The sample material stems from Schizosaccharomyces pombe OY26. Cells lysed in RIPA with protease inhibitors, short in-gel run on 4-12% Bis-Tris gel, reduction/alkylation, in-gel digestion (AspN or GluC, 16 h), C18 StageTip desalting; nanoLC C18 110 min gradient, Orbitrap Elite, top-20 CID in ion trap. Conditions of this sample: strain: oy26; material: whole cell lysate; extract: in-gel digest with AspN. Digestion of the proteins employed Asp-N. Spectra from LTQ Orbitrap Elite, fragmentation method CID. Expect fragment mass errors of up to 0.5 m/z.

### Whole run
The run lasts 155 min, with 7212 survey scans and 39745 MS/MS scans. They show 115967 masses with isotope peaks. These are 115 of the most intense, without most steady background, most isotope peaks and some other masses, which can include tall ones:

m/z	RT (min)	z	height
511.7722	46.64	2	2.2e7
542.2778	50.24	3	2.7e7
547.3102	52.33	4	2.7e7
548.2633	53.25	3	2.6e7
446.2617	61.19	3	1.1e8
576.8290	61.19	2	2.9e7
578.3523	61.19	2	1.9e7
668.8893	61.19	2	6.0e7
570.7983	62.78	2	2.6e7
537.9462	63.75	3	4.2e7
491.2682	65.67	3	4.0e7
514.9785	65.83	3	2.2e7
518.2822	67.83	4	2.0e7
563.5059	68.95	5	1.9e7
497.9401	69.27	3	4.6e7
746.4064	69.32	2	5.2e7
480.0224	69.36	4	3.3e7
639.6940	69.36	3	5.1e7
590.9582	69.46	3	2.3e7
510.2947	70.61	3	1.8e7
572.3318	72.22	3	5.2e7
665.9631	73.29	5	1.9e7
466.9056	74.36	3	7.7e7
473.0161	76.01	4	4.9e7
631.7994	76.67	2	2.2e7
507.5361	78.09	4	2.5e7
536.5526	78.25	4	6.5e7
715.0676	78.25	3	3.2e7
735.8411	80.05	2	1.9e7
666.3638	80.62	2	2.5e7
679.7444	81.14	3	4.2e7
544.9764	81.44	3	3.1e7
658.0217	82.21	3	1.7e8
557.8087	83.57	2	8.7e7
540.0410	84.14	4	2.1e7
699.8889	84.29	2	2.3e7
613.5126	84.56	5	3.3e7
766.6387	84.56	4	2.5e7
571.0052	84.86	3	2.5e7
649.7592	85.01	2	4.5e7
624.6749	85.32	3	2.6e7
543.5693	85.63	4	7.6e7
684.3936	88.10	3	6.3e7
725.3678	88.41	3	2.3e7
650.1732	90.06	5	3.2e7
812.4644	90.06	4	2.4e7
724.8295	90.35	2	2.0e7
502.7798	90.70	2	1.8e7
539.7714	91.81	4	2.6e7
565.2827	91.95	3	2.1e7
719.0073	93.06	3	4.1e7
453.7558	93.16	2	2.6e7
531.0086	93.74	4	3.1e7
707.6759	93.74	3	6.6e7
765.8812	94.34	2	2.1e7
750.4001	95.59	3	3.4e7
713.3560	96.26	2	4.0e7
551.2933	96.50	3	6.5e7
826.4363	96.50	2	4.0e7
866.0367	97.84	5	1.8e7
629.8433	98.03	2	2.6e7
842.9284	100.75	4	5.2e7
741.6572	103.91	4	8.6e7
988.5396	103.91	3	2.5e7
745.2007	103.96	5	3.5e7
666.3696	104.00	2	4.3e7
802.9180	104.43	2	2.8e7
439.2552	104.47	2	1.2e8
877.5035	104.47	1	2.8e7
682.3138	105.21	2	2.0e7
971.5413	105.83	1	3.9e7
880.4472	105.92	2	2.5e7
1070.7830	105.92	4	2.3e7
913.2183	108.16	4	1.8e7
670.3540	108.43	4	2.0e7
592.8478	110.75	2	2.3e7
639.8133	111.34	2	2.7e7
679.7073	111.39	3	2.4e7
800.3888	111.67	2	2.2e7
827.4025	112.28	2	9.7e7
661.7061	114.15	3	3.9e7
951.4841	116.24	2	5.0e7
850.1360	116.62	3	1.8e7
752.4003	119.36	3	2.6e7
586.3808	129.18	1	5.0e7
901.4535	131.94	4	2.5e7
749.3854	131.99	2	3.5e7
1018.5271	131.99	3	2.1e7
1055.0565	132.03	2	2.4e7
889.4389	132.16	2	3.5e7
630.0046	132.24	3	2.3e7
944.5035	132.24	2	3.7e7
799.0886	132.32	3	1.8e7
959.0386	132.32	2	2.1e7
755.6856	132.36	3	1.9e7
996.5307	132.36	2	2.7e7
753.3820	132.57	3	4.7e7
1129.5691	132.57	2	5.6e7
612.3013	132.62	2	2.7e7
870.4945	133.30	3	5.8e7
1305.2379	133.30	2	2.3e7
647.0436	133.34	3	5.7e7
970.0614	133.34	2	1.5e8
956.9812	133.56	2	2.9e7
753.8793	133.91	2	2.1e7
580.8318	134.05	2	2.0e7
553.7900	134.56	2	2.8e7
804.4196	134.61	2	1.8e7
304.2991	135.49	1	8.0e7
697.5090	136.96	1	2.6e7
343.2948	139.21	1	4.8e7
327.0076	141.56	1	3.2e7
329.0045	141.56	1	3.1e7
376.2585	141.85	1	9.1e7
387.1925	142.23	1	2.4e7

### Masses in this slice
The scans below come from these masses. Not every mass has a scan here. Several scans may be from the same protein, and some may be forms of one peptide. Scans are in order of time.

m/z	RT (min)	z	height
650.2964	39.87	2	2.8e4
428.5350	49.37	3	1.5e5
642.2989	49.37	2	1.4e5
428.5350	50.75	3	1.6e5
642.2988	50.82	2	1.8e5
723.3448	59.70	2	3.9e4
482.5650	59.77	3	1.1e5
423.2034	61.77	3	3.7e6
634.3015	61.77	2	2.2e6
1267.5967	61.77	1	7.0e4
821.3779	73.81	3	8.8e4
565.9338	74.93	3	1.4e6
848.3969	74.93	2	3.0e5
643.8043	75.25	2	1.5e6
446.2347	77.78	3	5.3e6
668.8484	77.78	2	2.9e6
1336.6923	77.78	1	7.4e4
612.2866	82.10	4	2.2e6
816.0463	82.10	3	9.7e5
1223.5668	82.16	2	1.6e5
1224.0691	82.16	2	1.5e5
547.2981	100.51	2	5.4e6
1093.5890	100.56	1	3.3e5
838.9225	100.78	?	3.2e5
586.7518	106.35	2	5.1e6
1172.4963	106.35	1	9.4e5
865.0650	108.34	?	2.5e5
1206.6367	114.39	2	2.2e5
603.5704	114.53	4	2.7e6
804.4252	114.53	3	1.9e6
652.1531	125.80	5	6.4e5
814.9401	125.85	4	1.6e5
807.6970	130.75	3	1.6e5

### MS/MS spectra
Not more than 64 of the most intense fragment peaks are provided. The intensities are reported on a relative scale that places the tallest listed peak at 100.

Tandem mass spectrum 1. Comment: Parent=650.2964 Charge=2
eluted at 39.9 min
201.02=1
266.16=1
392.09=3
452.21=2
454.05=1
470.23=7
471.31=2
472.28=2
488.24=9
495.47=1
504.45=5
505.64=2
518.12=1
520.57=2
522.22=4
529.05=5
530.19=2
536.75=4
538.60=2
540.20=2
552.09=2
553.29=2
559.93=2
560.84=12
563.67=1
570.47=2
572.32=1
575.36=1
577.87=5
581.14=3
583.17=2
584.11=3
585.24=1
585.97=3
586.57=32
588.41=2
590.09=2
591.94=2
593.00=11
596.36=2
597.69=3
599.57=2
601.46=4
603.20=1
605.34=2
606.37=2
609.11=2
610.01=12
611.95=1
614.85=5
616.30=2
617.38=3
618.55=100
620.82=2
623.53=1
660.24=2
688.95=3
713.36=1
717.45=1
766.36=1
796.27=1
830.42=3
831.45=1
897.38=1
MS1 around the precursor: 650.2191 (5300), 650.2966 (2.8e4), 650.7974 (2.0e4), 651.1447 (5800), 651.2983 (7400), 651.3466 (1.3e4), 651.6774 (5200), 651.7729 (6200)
Putative peptide: DIM(+15.99)KRGLGM(+15.99)SC(+57.02) (confidence 90%)
Interpreted peaks: 470.23 (y4+) | 471.31 (y4+ isotope) | 504.45 (b4+) | 505.64 (b4+ isotope) | 593.00 (y10++) | 830.42 (b7+) | 831.45 (b7+ isotope)

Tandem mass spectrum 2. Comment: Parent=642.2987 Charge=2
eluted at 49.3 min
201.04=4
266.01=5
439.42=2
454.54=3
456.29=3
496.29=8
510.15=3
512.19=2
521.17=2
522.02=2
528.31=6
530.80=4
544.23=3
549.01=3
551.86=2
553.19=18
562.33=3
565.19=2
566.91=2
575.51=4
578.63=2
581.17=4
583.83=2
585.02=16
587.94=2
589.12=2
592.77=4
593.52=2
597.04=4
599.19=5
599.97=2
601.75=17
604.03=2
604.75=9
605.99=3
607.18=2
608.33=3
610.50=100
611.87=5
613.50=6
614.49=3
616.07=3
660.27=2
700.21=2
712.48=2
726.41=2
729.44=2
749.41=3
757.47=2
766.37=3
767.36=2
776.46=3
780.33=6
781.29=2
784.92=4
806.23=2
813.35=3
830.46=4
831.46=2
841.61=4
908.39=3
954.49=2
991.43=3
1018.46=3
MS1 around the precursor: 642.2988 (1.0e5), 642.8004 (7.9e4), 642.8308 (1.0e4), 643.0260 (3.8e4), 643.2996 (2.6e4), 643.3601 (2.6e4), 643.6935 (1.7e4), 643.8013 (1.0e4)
Putative peptide: DIM(+15.99)KRGLGMSC(+57.02) (confidence 99%)
Interpreted peaks: 201.04 (a2+) | 266.01 (y2+) | 553.19 (b10++) | 585.02 (y10++) | 660.27 (b5+) | 780.33 (y7+) | 781.29 (y7+ isotope) | 813.35 (b7-NH3+) | 830.46 (b7+) | 831.46 (b7+ isotope) | 908.39 (y8+) | 1018.46 (b9+)

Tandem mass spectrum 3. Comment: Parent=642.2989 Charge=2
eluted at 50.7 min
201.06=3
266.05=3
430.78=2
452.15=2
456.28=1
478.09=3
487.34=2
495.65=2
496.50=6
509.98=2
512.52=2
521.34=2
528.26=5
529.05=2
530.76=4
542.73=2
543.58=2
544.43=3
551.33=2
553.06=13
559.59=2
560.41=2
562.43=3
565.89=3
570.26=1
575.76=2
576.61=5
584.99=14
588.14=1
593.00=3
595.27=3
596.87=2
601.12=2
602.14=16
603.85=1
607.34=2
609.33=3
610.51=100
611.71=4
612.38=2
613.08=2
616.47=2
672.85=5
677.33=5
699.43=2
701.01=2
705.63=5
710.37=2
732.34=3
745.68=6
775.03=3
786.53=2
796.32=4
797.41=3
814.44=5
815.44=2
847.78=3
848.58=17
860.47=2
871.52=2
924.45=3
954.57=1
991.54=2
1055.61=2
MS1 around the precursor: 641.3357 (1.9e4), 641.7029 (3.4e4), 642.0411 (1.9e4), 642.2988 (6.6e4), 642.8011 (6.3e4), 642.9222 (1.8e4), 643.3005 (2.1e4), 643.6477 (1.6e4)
Same precursor as scan 2. A modification may sit on another residue here, which would move the fragments between the two sites. Recurring here: scan 2's b10++, y2+ and y10++.
Putative peptide: DIMKRGLGM(+15.99)SC(+57.02) (confidence 99%)
Interpreted peaks: 201.06 (a2+) | 266.05 (y2+) | 528.26 (y9++) | 553.06 (b10++) | 584.99 (y10++) | 814.44 (b7+) | 815.44 (b7+ isotope) | 924.45 (y8+)

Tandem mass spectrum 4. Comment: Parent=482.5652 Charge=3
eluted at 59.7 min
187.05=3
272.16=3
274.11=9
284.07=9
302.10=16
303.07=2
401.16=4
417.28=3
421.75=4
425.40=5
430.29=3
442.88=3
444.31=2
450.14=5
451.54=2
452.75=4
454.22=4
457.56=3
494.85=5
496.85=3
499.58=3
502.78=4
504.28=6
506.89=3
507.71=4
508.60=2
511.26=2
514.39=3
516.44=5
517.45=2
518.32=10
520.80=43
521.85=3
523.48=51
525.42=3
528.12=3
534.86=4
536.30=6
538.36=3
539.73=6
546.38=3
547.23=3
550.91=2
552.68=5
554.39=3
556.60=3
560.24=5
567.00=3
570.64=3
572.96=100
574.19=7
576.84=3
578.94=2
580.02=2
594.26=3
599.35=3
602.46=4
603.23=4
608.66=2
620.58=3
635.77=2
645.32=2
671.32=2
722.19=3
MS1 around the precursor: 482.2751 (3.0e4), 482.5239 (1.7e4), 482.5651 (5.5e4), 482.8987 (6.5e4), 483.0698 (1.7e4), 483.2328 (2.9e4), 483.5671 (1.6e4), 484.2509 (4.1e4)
Putative peptide: DWVGEQGAGHYVK (confidence 99%)
Interpreted peaks: 274.11 (a2+) | 284.07 (b2-H2O+) | 302.10 (b2+) | 401.16 (b3+) | 523.48 (y10++) | 546.38 (y4+) | 572.96 (y11++)

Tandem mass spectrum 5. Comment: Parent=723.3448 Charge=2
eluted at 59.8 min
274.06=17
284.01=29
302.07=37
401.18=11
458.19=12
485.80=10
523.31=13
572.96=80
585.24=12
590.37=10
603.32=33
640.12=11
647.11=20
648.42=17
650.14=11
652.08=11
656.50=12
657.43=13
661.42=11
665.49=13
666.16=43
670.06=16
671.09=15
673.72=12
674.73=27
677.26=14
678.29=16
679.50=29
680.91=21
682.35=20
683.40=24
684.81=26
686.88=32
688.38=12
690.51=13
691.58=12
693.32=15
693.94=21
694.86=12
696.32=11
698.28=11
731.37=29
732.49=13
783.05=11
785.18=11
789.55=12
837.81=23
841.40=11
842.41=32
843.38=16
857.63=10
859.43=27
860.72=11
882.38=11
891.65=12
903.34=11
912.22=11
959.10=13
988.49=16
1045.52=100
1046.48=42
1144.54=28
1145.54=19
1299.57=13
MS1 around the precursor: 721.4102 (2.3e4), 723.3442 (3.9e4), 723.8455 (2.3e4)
The same neutral mass as scan 4, in a different charge state and at about the same time. The peaks in common include that scan's b2+, b3+, y10++ and y11++.
Putative peptide: DWVGEQGAGHYVK (confidence 99%)
Interpreted peaks: 274.06 (a2+) | 284.01 (b2-H2O+) | 302.07 (b2+) | 401.18 (b3+) | 458.19 (b4+) | 523.31 (y10++) | 572.96 (y11++) | 585.24 (y5-H2O+) | 603.32 (y5+) | 666.16 (y12++) | 698.28 (b6-NH3+) | 731.37 (y7+) | 732.49 (y7+ isotope) | 842.41 (y8-NH3+) | 859.43 (y8+) | 882.38 (b9-H2O+) | 988.49 (y9+) | 1045.52 (y10+) | 1046.48 (y10+ isotope) | 1144.54 (y11+) | 1145.54 (y11+ isotope) | 1299.57 (b12+)

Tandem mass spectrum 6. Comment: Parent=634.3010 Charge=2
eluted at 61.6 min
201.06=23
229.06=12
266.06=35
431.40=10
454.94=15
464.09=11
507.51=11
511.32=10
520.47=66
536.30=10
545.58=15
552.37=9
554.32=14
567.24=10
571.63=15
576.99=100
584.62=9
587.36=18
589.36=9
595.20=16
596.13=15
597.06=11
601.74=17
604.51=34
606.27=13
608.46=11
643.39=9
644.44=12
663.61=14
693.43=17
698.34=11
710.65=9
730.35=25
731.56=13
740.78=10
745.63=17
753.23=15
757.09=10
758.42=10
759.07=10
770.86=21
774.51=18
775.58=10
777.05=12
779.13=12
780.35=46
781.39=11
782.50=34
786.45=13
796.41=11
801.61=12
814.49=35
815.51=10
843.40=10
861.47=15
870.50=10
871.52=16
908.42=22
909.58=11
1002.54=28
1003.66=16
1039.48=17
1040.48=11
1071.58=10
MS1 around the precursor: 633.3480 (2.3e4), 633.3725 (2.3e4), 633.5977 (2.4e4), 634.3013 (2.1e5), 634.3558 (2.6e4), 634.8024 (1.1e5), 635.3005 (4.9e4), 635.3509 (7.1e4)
Against scan 2, the neutral mass is about 16.00 Da lighter. The peaks in common include that scan's y2+, y7+ and y8+. Moved by the same mass, divided by the ion's charge: that scan's b5+ to 644.44, b7+ to 814.49, b9+ to 1002.54, y10++ to 576.99.
Putative peptide: DIMKRGLGMSC(+57.02) (confidence 99%)
Interpreted peaks: 201.06 (a2+) | 229.06 (b2+) | 266.06 (y2+) | 454.94 (y8++) | 520.47 (y9++) | 567.24 (y5+) | 576.99 (y10++) | 606.27 (y6-H2O+) | 644.44 (b5+) | 780.35 (y7+) | 781.39 (y7+ isotope) | 796.41 (b7-H2O+) | 814.49 (b7+) | 815.51 (b7+ isotope) | 871.52 (b8+) | 908.42 (y8+) | 909.58 (y8+ isotope) | 1002.54 (b9+) | 1003.66 (b9+ isotope) | 1039.48 (y9+) | 1040.48 (y9+ isotope) | 1071.58 (b10-H2O+)

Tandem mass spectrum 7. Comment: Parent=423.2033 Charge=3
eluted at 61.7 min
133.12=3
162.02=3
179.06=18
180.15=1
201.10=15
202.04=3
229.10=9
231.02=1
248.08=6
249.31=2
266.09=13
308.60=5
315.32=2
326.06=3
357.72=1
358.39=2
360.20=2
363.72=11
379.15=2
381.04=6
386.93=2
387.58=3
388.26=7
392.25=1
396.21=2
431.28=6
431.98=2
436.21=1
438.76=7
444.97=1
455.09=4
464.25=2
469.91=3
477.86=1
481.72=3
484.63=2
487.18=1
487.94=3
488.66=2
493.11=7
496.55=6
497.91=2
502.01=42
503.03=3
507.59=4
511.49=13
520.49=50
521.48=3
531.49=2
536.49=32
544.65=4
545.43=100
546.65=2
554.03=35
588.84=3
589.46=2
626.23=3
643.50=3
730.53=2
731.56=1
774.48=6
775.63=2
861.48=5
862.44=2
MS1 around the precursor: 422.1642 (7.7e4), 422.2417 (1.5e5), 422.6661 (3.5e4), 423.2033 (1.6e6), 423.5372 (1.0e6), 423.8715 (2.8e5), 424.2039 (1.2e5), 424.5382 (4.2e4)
The same neutral mass as scan 6, in a different charge state and at about the same time. The peaks in common include that scan's b2+, y2+ and y9++.
Putative peptide: DIMKRGLGMSC(+57.02) (confidence 99%)
Interpreted peaks: 179.06 (y1+) | 201.10 (a2+) | 229.10 (b2+) | 248.08 (y2-H2O+) | 266.09 (y2+) | 502.01 (b9++) | 511.49 (y9-H2O++) | 520.49 (y9++) | 536.49 (b10-H2O++) | 545.43 (b10++)

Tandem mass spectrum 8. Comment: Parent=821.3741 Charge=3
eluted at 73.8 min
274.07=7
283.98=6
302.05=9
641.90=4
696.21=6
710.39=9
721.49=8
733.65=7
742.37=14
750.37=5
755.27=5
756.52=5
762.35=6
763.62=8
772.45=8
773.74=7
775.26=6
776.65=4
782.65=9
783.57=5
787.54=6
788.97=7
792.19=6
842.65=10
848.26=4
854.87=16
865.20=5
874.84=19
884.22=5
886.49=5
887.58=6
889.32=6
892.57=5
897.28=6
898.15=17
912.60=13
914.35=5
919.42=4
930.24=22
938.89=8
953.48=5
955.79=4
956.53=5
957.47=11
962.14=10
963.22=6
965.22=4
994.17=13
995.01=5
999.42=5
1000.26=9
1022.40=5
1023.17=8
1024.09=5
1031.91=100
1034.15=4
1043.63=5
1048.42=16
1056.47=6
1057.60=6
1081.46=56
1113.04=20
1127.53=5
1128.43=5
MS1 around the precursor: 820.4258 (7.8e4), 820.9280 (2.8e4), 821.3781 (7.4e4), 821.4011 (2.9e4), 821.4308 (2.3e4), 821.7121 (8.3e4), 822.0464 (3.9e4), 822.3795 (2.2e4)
Relative to scan 5, the neutral mass is about 1016.43 Da heavier. Recurring here: scan 5's b2+. Moved by the same mass, divided by the ion's charge: scan 5's y10++ to 1031.91 (y19++ here), y11++ to 1081.46 (y20++ here).
Putative peptide: DWVGEQGAGHYVKM(+15.99)VHNGIEYG (confidence 90%)
Interpreted peaks: 274.07 (a2+) | 302.05 (b2+) | 742.37 (b20+++) | 755.27 (b7-NH3+) | 874.84 (y16++) | 938.89 (y17++) | 994.17 (y18-H2O++) | 1031.91 (y19++) | 1048.42 (b19++) | 1081.46 (y20++)

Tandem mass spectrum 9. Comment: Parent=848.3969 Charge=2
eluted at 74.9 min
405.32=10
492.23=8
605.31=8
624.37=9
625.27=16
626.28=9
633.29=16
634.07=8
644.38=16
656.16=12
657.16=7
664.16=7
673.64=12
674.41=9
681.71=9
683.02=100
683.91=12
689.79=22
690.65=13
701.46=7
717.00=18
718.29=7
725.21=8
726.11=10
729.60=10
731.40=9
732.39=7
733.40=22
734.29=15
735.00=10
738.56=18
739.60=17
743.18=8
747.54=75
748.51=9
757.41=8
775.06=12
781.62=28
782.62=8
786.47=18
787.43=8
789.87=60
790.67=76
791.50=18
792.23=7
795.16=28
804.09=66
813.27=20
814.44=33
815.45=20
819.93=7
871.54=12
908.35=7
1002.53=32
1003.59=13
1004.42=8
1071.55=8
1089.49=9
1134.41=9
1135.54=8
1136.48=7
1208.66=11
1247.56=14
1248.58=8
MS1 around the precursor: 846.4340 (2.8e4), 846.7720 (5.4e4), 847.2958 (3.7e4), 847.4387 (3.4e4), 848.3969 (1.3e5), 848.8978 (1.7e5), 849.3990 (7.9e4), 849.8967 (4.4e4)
Compared with scan 6, the neutral mass is about 428.19 Da heavier. The peaks in common include that scan's b5+, b7+, b8+ and b9+. Shifted by that mass, divided by the ion's charge: that scan's y7+ to 1208.66 (y11+ here), y10++ to 790.67 (y14++ here).
Putative peptide: DIMKRGLGMSC(+57.02)DEIA (confidence 99%)
Interpreted peaks: 644.38 (b5+) | 683.02 (b12++) | 701.46 (b6+) | 747.54 (b13++) | 790.67 (y14++) | 804.09 (b14++) | 814.44 (b7+) | 815.45 (b7+ isotope) | 871.54 (b8+) | 1002.53 (b9+) | 1003.59 (b9+ isotope) | 1071.55 (b10-H2O+) | 1089.49 (b10+) | 1208.66 (y11+)

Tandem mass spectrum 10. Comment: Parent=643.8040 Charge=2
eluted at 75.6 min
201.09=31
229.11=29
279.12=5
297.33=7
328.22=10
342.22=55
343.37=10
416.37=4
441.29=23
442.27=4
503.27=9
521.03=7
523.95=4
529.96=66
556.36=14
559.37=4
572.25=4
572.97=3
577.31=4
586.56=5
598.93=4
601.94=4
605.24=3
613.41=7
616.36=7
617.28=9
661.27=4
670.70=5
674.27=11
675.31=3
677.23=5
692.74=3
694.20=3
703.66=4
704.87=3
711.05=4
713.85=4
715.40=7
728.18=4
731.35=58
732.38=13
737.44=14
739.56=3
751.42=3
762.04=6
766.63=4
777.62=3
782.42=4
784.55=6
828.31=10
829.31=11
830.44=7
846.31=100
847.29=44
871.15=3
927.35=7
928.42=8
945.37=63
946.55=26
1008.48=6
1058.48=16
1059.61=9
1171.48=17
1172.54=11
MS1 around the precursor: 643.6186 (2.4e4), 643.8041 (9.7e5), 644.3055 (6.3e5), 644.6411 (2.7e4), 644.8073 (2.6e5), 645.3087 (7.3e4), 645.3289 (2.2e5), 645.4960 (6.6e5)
Putative peptide: DIIVDGGNSHYP (confidence 99%)
Interpreted peaks: 201.09 (a2+) | 229.11 (b2+) | 279.12 (y2+) | 342.22 (b3+) | 441.29 (b4+) | 442.27 (b4+ isotope) | 503.27 (y4+) | 529.96 (y10++) | 556.36 (b5+) | 613.41 (b6+) | 617.28 (y5+) | 674.27 (y6+) | 675.31 (y6+ isotope) | 731.35 (y7+) | 732.38 (y7+ isotope) | 828.31 (y8-H2O+) | 829.31 (y8-NH3+) | 830.44 (y8-NH3+ isotope) | 846.31 (y8+) | 847.29 (y8+ isotope) | 927.35 (y9-H2O+) | 928.42 (y9-NH3+) | 945.37 (y9+) | 946.55 (y9+ isotope) | 1008.48 (b10+) | 1058.48 (y10+) | 1059.61 (y10+ isotope) | 1171.48 (y11+ or b11+)

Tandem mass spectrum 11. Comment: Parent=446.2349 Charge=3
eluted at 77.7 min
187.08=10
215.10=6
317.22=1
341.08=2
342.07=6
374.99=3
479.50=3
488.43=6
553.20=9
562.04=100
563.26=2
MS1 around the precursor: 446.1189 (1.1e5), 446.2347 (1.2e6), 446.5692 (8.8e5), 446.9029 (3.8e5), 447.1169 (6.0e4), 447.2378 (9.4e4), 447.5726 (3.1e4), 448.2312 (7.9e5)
Putative peptide: DVFEKWNTGKL (confidence 90%)
Interpreted peaks: 187.08 (a2+) | 215.10 (b2+) | 317.22 (y3+) | 374.99 (y9+++) | 479.50 (y8-H2O++) | 488.43 (y8++) | 553.20 (y9-H2O++ or y9-NH3++) | 562.04 (y9++)

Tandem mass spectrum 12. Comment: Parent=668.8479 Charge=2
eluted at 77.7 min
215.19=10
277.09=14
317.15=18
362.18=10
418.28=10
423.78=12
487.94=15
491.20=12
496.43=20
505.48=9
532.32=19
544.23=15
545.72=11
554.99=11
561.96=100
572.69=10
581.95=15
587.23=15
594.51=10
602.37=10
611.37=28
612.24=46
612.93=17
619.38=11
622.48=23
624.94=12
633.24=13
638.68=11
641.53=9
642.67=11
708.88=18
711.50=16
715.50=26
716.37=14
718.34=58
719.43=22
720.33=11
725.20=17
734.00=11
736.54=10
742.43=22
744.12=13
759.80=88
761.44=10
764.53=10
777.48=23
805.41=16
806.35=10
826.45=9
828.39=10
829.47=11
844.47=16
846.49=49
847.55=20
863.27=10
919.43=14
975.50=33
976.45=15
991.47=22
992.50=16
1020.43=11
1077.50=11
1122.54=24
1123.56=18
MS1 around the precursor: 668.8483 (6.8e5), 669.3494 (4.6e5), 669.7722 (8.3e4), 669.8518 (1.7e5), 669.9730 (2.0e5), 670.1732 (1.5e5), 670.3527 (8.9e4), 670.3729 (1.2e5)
The same neutral mass as scan 11, at another charge and at about the same time. Shared peaks include that scan's b2+, y3+ and y9++.
Putative peptide: DVFEKWNTGKL (confidence 99%)
Interpreted peaks: 215.19 (b2+) | 317.15 (y3+) | 362.18 (b3+) | 418.28 (y4+) | 423.78 (y7++) | 491.20 (b4+) | 532.32 (y5+) | 561.96 (y9++) | 611.37 (y10++) | 619.38 (b5+) | 718.34 (y6+) | 719.43 (y6+ isotope) | 805.41 (b6+) | 806.35 (b6+ isotope) | 829.47 (y7-NH3+) | 846.49 (y7+) | 847.55 (y7+ isotope) | 919.43 (b7+) | 975.50 (y8+) | 976.45 (y8+ isotope) | 1020.43 (b8+) | 1077.50 (b9+) | 1122.54 (y9+) | 1123.56 (y9+ isotope)

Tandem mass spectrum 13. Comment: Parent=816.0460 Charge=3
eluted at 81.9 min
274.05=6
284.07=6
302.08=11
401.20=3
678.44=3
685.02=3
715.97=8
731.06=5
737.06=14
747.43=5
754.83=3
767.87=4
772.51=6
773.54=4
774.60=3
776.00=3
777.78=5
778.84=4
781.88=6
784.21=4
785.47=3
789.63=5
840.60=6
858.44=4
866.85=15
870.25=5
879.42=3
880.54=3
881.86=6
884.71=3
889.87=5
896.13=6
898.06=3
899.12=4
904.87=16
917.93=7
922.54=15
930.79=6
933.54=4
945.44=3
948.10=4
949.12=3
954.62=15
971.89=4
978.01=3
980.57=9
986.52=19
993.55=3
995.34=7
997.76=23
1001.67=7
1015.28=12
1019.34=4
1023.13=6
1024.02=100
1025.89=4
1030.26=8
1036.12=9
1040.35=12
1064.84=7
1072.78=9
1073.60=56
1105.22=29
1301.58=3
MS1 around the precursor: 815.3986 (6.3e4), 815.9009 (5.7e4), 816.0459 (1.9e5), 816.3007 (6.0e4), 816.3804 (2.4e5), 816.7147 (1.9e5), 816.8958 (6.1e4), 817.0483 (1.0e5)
Compared with scan 8, the neutral mass is about 15.98 Da lighter. The peaks in common include scan 8's b2+. Moved by the same mass, divided by the ion's charge: scan 8's b19++ to 1040.35, b20+++ to 737.06, y16++ to 866.85.
Putative peptide: DWVGEQGAGHYVKMVHNGIEYG (confidence 99%)
Interpreted peaks: 274.05 (a2+) | 284.07 (b2-H2O+) | 302.08 (b2+) | 401.20 (b3+) | 737.06 (b20+++) | 866.85 (y16++) | 898.06 (b16++) | 1015.28 (y19-NH3++) | 1040.35 (b19++) | 1072.78 (y20++)

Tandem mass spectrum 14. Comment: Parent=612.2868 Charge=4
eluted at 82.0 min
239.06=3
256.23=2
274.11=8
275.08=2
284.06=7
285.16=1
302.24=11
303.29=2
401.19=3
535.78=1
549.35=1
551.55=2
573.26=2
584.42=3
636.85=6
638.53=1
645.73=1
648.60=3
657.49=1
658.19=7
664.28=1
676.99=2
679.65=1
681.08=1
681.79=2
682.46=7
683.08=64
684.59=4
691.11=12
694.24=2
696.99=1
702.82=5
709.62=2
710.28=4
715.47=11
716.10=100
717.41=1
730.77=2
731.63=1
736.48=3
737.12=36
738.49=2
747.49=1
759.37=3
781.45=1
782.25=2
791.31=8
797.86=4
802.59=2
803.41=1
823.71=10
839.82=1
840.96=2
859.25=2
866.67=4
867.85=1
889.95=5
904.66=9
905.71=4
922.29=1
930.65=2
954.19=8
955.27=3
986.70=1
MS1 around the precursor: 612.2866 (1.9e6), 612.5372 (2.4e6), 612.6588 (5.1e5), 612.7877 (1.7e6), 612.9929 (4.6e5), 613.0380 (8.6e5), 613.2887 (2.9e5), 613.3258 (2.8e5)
The same neutral mass as scan 13, at another charge and at about the same time. Recurring here: that scan's b2+, b3+, b20+++ and y16++.
Putative peptide: DWVGEQGAGHYVKMVHNGIEYG (confidence 90%)
Interpreted peaks: 239.06 (y2+) | 274.11 (a2+) | 302.24 (b2+) | 401.19 (b3+) | 683.08 (y19+++) | 715.47 (b6+) | 716.10 (y20+++) | 737.12 (b20+++) | 866.67 (y16++) | 930.65 (y17++)

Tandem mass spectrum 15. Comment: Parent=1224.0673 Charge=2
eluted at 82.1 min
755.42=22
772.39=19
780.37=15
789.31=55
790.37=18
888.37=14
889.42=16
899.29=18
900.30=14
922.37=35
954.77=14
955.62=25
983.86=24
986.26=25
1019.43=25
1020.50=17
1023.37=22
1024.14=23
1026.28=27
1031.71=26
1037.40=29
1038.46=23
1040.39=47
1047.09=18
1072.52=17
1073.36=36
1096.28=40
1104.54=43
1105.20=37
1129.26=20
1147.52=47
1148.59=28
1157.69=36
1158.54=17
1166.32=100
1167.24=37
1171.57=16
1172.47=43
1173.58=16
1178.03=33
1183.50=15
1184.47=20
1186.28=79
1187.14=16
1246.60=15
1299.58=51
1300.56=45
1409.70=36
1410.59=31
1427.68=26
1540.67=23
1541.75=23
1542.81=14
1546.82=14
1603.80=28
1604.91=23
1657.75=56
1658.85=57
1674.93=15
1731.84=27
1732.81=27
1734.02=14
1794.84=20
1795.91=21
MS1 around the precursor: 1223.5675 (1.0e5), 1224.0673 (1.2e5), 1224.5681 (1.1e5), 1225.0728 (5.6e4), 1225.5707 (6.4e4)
Putative peptide: DWVGEQGAGHYVKMVHNGIEYG selected as M+1 (confidence 99%)
Interpreted peaks: 772.39 (b7+) | 789.31 (y7+) | 790.37 (y7+ isotope) | 888.37 (y8+) | 1019.43 (y9+ or b10-H2O+) | 1023.37 (y19++) | 1037.40 (b10+) | 1038.46 (b10+ isotope) | 1073.36 (y20++) | 1104.54 (b20++) | 1147.52 (y10+) | 1148.59 (y10+ isotope) | 1166.32 (y21++) | 1183.50 (b11-NH3+) | 1186.28 (b21++) | 1246.60 (y11+) | 1299.58 (b12+) | 1300.56 (b12+ isotope) | 1409.70 (y12+) | 1410.59 (y12+ isotope) | 1427.68 (b13+) | 1540.67 (b14-H2O+) | 1541.75 (b14-NH3+) | 1542.81 (b14-NH3+ isotope) | 1546.82 (y13+) | 1603.80 (y14+) | 1604.91 (y14+ isotope) | 1657.75 (b15+) | 1658.85 (b15+ isotope) | 1674.93 (y15+) | 1731.84 (y16+) | 1732.81 (y16+ isotope) | 1794.84 (b16+) | 1795.91 (b16+ isotope)

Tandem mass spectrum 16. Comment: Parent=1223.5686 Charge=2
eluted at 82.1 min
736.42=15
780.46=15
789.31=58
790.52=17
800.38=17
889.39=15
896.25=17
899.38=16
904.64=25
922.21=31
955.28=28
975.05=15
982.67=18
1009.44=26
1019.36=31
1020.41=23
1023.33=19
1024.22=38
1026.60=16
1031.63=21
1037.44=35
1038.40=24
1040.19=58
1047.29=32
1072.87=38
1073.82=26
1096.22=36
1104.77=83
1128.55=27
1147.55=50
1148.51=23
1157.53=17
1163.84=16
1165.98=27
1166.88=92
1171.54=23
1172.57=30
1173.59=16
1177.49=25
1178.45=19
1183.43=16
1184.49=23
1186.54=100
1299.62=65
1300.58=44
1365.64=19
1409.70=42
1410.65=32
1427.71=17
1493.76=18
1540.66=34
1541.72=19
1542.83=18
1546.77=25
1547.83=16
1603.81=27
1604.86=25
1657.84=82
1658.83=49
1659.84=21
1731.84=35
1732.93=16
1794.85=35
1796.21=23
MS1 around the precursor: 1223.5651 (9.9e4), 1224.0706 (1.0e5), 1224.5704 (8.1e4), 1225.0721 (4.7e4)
Relative to scan 5, the neutral mass is about 1000.45 Da heavier. Recurring here: that scan's b12+. Moved by the same mass, divided by the ion's charge: scan 5's y5+ to 1603.81 (y14+ here), y7+ to 1731.84 (y16+ here), y12++ to 1165.98 (y21++ here).
Putative peptide: DWVGEQGAGHYVKMVHNGIEYG (confidence 99%)
Interpreted peaks: 789.31 (y7+) | 1009.44 (a10+) | 1019.36 (y9+ or b10-H2O+) | 1037.44 (b10+) | 1038.40 (b10+ isotope) | 1040.19 (b19++) | 1104.77 (b20++) | 1147.55 (y10+) | 1148.51 (y10+ isotope) | 1165.98 (y21++) | 1183.43 (b11-NH3+) | 1299.62 (b12+) | 1300.58 (b12+ isotope) | 1409.70 (y12+) | 1410.65 (y12+ isotope) | 1427.71 (b13+) | 1540.66 (b14-H2O+) | 1546.77 (y13+) | 1547.83 (y13+ isotope) | 1603.81 (y14+) | 1604.86 (y14+ isotope) | 1657.84 (b15+) | 1658.83 (b15+ isotope) | 1731.84 (y16+) | 1732.93 (y16+ isotope) | 1794.85 (b16+)

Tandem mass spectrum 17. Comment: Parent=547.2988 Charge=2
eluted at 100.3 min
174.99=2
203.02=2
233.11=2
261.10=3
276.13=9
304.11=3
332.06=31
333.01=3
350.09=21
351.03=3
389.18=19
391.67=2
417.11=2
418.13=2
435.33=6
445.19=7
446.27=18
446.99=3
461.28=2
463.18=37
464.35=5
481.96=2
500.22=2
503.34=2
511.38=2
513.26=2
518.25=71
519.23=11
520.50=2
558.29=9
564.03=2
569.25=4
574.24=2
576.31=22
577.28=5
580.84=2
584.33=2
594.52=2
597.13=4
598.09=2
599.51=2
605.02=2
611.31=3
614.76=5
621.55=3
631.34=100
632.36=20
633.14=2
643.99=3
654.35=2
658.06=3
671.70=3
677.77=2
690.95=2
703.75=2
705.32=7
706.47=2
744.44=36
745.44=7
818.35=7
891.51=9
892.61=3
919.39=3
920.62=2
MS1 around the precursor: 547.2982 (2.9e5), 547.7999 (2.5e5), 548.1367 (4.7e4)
Putative peptide: DSFLIEITR (confidence 99%)
Interpreted peaks: 276.13 (y2+) | 332.06 (b3-H2O+) | 350.09 (b3+) | 351.03 (b3+ isotope) | 389.18 (y3+) | 445.19 (b4-H2O+) | 446.27 (y7++) | 463.18 (b4+) | 464.35 (b4+ isotope) | 518.25 (y4+) | 519.23 (y4+ isotope) | 558.29 (b5-H2O+) | 576.31 (b5+) | 577.28 (b5+ isotope) | 631.34 (y5+) | 632.36 (y5+ isotope) | 705.32 (b6+) | 706.47 (b6+ isotope) | 744.44 (y6+) | 745.44 (y6+ isotope) | 818.35 (b7+) | 891.51 (y7+) | 892.61 (y7+ isotope) | 919.39 (b8+)

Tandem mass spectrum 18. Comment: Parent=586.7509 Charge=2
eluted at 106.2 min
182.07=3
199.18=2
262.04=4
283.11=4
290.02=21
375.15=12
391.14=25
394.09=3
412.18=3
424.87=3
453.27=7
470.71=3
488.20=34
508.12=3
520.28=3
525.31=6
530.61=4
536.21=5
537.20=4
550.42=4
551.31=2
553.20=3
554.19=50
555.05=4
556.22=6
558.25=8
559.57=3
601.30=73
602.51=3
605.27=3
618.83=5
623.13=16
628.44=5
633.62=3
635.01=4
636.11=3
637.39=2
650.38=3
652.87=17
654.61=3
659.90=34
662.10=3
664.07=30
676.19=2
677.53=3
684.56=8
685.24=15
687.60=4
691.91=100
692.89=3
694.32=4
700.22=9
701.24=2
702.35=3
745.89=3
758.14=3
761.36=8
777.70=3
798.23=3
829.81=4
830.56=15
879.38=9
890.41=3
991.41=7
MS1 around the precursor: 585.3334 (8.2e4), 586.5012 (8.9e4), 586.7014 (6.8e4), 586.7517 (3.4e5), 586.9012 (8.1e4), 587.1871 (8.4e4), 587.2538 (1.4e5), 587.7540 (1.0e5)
Putative peptide: DMQLIC(+57.02)ETY (confidence 99%)
Interpreted peaks: 182.07 (y1+) | 283.11 (y2+) | 375.15 (b3+) | 412.18 (y3+) | 488.20 (b4+) | 554.19 (y4-H2O+) | 555.05 (y4-H2O+ isotope) | 601.30 (b5+) | 685.24 (y5+) | 761.36 (b6+) | 890.41 (b7+) | 991.41 (b8+)

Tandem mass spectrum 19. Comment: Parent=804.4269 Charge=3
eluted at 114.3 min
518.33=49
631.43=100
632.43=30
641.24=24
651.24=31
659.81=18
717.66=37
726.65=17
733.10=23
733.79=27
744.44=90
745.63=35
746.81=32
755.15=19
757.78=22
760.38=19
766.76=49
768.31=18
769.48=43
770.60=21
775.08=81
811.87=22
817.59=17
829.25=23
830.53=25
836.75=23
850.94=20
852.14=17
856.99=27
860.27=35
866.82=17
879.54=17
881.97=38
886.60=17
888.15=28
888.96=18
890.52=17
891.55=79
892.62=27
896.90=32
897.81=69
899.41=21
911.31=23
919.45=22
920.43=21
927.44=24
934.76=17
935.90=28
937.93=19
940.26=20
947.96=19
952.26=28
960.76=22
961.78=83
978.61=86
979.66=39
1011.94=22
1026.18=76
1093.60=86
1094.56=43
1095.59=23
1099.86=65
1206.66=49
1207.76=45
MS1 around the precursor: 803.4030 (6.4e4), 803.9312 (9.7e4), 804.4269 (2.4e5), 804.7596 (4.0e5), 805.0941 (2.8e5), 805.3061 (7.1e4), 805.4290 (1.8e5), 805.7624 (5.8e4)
Against scan 17, the neutral mass is about 1317.68 Da heavier. The peaks in common include scan 17's y4+, y5+, y6+ and y7+.
Putative peptide: DVFEKWNTGKLDSFLIEITR (confidence 99%)
Interpreted peaks: 518.33 (y4+) | 631.43 (y5+) | 632.43 (y5+ isotope) | 659.81 (b11++) | 717.66 (b12++) | 744.44 (y6+) | 745.63 (y6+ isotope) | 891.55 (y7+) | 892.62 (y7+ isotope) | 896.90 (y15++) | 919.45 (b7+) | 978.61 (y8+) | 979.66 (y8+ isotope) | 1011.94 (b17++) | 1093.60 (y9+) | 1094.56 (y9+ isotope) | 1206.66 (y10+) | 1207.76 (y10+ isotope)

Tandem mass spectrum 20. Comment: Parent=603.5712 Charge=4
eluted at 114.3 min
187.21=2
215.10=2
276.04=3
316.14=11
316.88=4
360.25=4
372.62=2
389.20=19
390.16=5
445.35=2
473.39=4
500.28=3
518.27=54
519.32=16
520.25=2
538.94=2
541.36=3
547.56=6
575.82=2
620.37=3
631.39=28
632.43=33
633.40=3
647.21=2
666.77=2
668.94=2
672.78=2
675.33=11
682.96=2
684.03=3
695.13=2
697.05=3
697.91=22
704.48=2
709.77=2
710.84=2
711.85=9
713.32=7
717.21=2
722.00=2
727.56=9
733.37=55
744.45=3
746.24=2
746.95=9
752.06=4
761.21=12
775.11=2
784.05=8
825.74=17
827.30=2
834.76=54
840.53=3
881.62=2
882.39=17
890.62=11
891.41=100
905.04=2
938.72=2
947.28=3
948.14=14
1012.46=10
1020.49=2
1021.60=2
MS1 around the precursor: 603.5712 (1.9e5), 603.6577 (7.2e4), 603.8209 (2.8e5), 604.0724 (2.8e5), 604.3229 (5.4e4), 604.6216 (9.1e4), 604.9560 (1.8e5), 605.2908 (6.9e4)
Same neutral mass as scan 19, at another charge and at about the same time. Recurring here: that scan's y4+, y5+, y6+ and y7+.
Putative peptide: DVFEKWNTGKLDSFLIEITR (confidence 99%)
Interpreted peaks: 187.21 (a2+) | 215.10 (b2+) | 276.04 (y2+) | 316.14 (y5++) | 389.20 (y3+) | 390.16 (y3+ isotope) | 500.28 (y4-H2O+) | 518.27 (y4+) | 519.32 (y4+ isotope) | 631.39 (y5+) | 632.43 (b16+++) | 675.33 (b17+++) | 733.37 (y18+++) | 744.45 (y6+) | 746.95 (y13++) | 761.21 (b13++) | 825.74 (b14-H2O++ or b14-NH3++) | 834.76 (b14++) | 882.39 (b15-NH3++ or b15-H2O++) | 891.41 (y7+) | 1012.46 (b17++) | 1020.49 (b8+) | 1021.60 (b8+ isotope)

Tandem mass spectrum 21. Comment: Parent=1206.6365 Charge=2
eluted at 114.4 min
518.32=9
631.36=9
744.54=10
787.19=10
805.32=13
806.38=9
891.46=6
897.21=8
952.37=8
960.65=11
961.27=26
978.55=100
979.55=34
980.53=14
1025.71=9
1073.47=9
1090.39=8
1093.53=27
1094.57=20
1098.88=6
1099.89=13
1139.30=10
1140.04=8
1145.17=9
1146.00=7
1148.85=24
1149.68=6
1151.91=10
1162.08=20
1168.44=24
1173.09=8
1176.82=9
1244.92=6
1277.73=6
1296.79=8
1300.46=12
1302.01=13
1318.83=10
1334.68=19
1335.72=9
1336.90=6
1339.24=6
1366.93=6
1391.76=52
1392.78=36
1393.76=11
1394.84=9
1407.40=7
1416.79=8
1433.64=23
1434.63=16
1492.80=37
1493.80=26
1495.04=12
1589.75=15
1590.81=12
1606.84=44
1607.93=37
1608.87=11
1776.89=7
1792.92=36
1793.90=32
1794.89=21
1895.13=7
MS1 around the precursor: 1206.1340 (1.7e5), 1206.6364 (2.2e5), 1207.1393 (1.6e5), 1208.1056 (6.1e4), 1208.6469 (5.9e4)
Putative peptide: DVFEKWNTGKLDSFLIEITR selected as M+1 (confidence 99%)
Interpreted peaks: 518.32 (y4+) | 631.36 (y5+) | 744.54 (y6+) | 805.32 (b6+) | 806.38 (b6+ isotope) | 897.21 (y15++) | 961.27 (y16++) | 978.55 (y8+) | 979.55 (y8+ isotope) | 1025.71 (y17++) | 1093.53 (y9+) | 1094.57 (y9+ isotope) | 1148.85 (y19++) | 1334.68 (y11+) | 1335.72 (y11+ isotope) | 1391.76 (y12+) | 1392.78 (y12+ isotope) | 1416.79 (b12-NH3+) | 1433.64 (b12+) | 1434.63 (b12+ isotope) | 1492.80 (y13+) | 1493.80 (y13+ isotope) | 1589.75 (y14-NH3+) | 1590.81 (y14-NH3+ isotope) | 1606.84 (y14+) | 1607.93 (y14+ isotope) | 1792.92 (y15+) | 1793.90 (y15+ isotope)

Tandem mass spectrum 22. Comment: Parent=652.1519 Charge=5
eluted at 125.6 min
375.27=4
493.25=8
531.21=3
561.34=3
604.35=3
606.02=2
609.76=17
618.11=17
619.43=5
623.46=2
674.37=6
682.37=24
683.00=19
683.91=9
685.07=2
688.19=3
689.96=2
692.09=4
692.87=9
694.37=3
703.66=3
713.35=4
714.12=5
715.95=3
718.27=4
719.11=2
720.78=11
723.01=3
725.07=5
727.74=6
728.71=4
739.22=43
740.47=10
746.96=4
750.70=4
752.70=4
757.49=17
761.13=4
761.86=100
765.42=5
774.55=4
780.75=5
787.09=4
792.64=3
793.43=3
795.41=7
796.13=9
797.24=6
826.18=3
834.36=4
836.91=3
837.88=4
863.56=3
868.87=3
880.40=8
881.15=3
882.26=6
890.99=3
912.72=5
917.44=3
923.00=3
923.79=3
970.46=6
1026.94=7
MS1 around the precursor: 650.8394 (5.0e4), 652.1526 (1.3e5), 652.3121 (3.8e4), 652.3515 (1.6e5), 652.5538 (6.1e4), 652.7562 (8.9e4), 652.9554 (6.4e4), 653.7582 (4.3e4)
Putative peptide: DVFEKWNTGKLDSFLIEITRDVLRYKA (confidence 99%)
Interpreted peaks: 618.11 (y10++) | 619.43 (b5+) | 682.37 (y11++) | 739.22 (y12++)

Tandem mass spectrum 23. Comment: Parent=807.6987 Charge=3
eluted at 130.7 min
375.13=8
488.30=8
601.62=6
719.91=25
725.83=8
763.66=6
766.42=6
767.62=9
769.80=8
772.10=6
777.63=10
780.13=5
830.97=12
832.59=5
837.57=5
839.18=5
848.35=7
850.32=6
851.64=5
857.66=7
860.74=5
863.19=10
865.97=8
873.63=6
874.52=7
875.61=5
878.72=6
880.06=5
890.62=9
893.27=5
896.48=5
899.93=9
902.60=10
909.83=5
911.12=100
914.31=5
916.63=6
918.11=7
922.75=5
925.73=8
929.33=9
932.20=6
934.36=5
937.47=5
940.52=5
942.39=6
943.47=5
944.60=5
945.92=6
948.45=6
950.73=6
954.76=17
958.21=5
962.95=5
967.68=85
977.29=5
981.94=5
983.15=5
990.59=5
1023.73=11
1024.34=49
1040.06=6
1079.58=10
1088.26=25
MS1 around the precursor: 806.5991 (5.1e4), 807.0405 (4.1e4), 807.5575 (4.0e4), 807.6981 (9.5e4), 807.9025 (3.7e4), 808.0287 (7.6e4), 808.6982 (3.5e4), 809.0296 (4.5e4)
Putative peptide: DMQLIC(+57.02)ETYDIMKRGLGMSC(+57.02) (confidence 90%)
Interpreted peaks: 375.13 (b3+) | 488.30 (b4+) | 725.83 (y18+++) | 766.42 (y13++) | 830.97 (y14++) | 911.12 (y15++) | 967.68 (y16++) | 1024.34 (y17++) | 1088.26 (y18++)

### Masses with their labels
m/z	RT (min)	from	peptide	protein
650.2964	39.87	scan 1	DIM(+15.99)KRGLGM(+15.99)SC(+57.02)	SPBC660.16
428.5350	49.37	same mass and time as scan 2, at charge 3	DIM(+15.99)KRGLGMSC(+57.02)	SPBC660.16
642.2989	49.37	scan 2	DIM(+15.99)KRGLGMSC(+57.02)	SPBC660.16
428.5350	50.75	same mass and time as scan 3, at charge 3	DIMKRGLGM(+15.99)SC(+57.02)	SPBC660.16
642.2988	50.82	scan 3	DIMKRGLGM(+15.99)SC(+57.02)	SPBC660.16
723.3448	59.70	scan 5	DWVGEQGAGHYVK	SPBC660.16
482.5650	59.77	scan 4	DWVGEQGAGHYVK	SPBC660.16
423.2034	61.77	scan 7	DIMKRGLGMSC(+57.02)	SPBC660.16
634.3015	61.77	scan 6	DIMKRGLGMSC(+57.02)	SPBC660.16
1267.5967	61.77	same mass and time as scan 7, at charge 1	DIMKRGLGMSC(+57.02)	SPBC660.16
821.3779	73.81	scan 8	DWVGEQGAGHYVKM(+15.99)VHNGIEYG	SPBC660.16
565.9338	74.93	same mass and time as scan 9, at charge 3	DIMKRGLGMSC(+57.02)DEIA	SPBC660.16
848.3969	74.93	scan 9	DIMKRGLGMSC(+57.02)DEIA	SPBC660.16
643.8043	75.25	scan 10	DIIVDGGNSHYP	SPBC660.16
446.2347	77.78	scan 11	DVFEKWNTGKL	SPBC660.16
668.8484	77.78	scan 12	DVFEKWNTGKL	SPBC660.16
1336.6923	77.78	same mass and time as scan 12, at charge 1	DVFEKWNTGKL	SPBC660.16
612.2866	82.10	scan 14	DWVGEQGAGHYVKMVHNGIEYG	SPBC660.16
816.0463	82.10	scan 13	DWVGEQGAGHYVKMVHNGIEYG	SPBC660.16
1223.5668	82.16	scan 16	DWVGEQGAGHYVKMVHNGIEYG	SPBC660.16
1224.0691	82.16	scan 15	DWVGEQGAGHYVKMVHNGIEYG selected as M+1	SPBC660.16
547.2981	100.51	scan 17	DSFLIEITR	SPBC660.16
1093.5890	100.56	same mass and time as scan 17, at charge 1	DSFLIEITR	SPBC660.16
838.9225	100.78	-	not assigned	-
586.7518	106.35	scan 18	DMQLIC(+57.02)ETY	SPBC660.16
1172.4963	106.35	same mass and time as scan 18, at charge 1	DMQLIC(+57.02)ETY	SPBC660.16
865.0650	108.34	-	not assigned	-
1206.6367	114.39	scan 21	DVFEKWNTGKLDSFLIEITR selected as M+1	SPBC660.16
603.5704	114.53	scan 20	DVFEKWNTGKLDSFLIEITR	SPBC660.16
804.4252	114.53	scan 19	DVFEKWNTGKLDSFLIEITR	SPBC660.16
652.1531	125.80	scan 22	DVFEKWNTGKLDSFLIEITRDVLRYKA	SPBC660.16
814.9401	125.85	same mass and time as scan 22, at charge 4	DVFEKWNTGKLDSFLIEITRDVLRYKA	SPBC660.16
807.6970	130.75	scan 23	DMQLIC(+57.02)ETYDIMKRGLGMSC(+57.02)	SPBC660.16

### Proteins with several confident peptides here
- Scans 1, 2, 3, 4, 5, 6, 7, 8, 9, 10, 11, 12, 13, 14, 15, 16, 17, 18, 19, 20, 21, 22 and 23: 11 peptides of 6-phosphogluconate dehydrogenase, decarboxylating (SPBC660.16, P78812). These scans cover residues 99-110 and 175-247 of its 492 residues.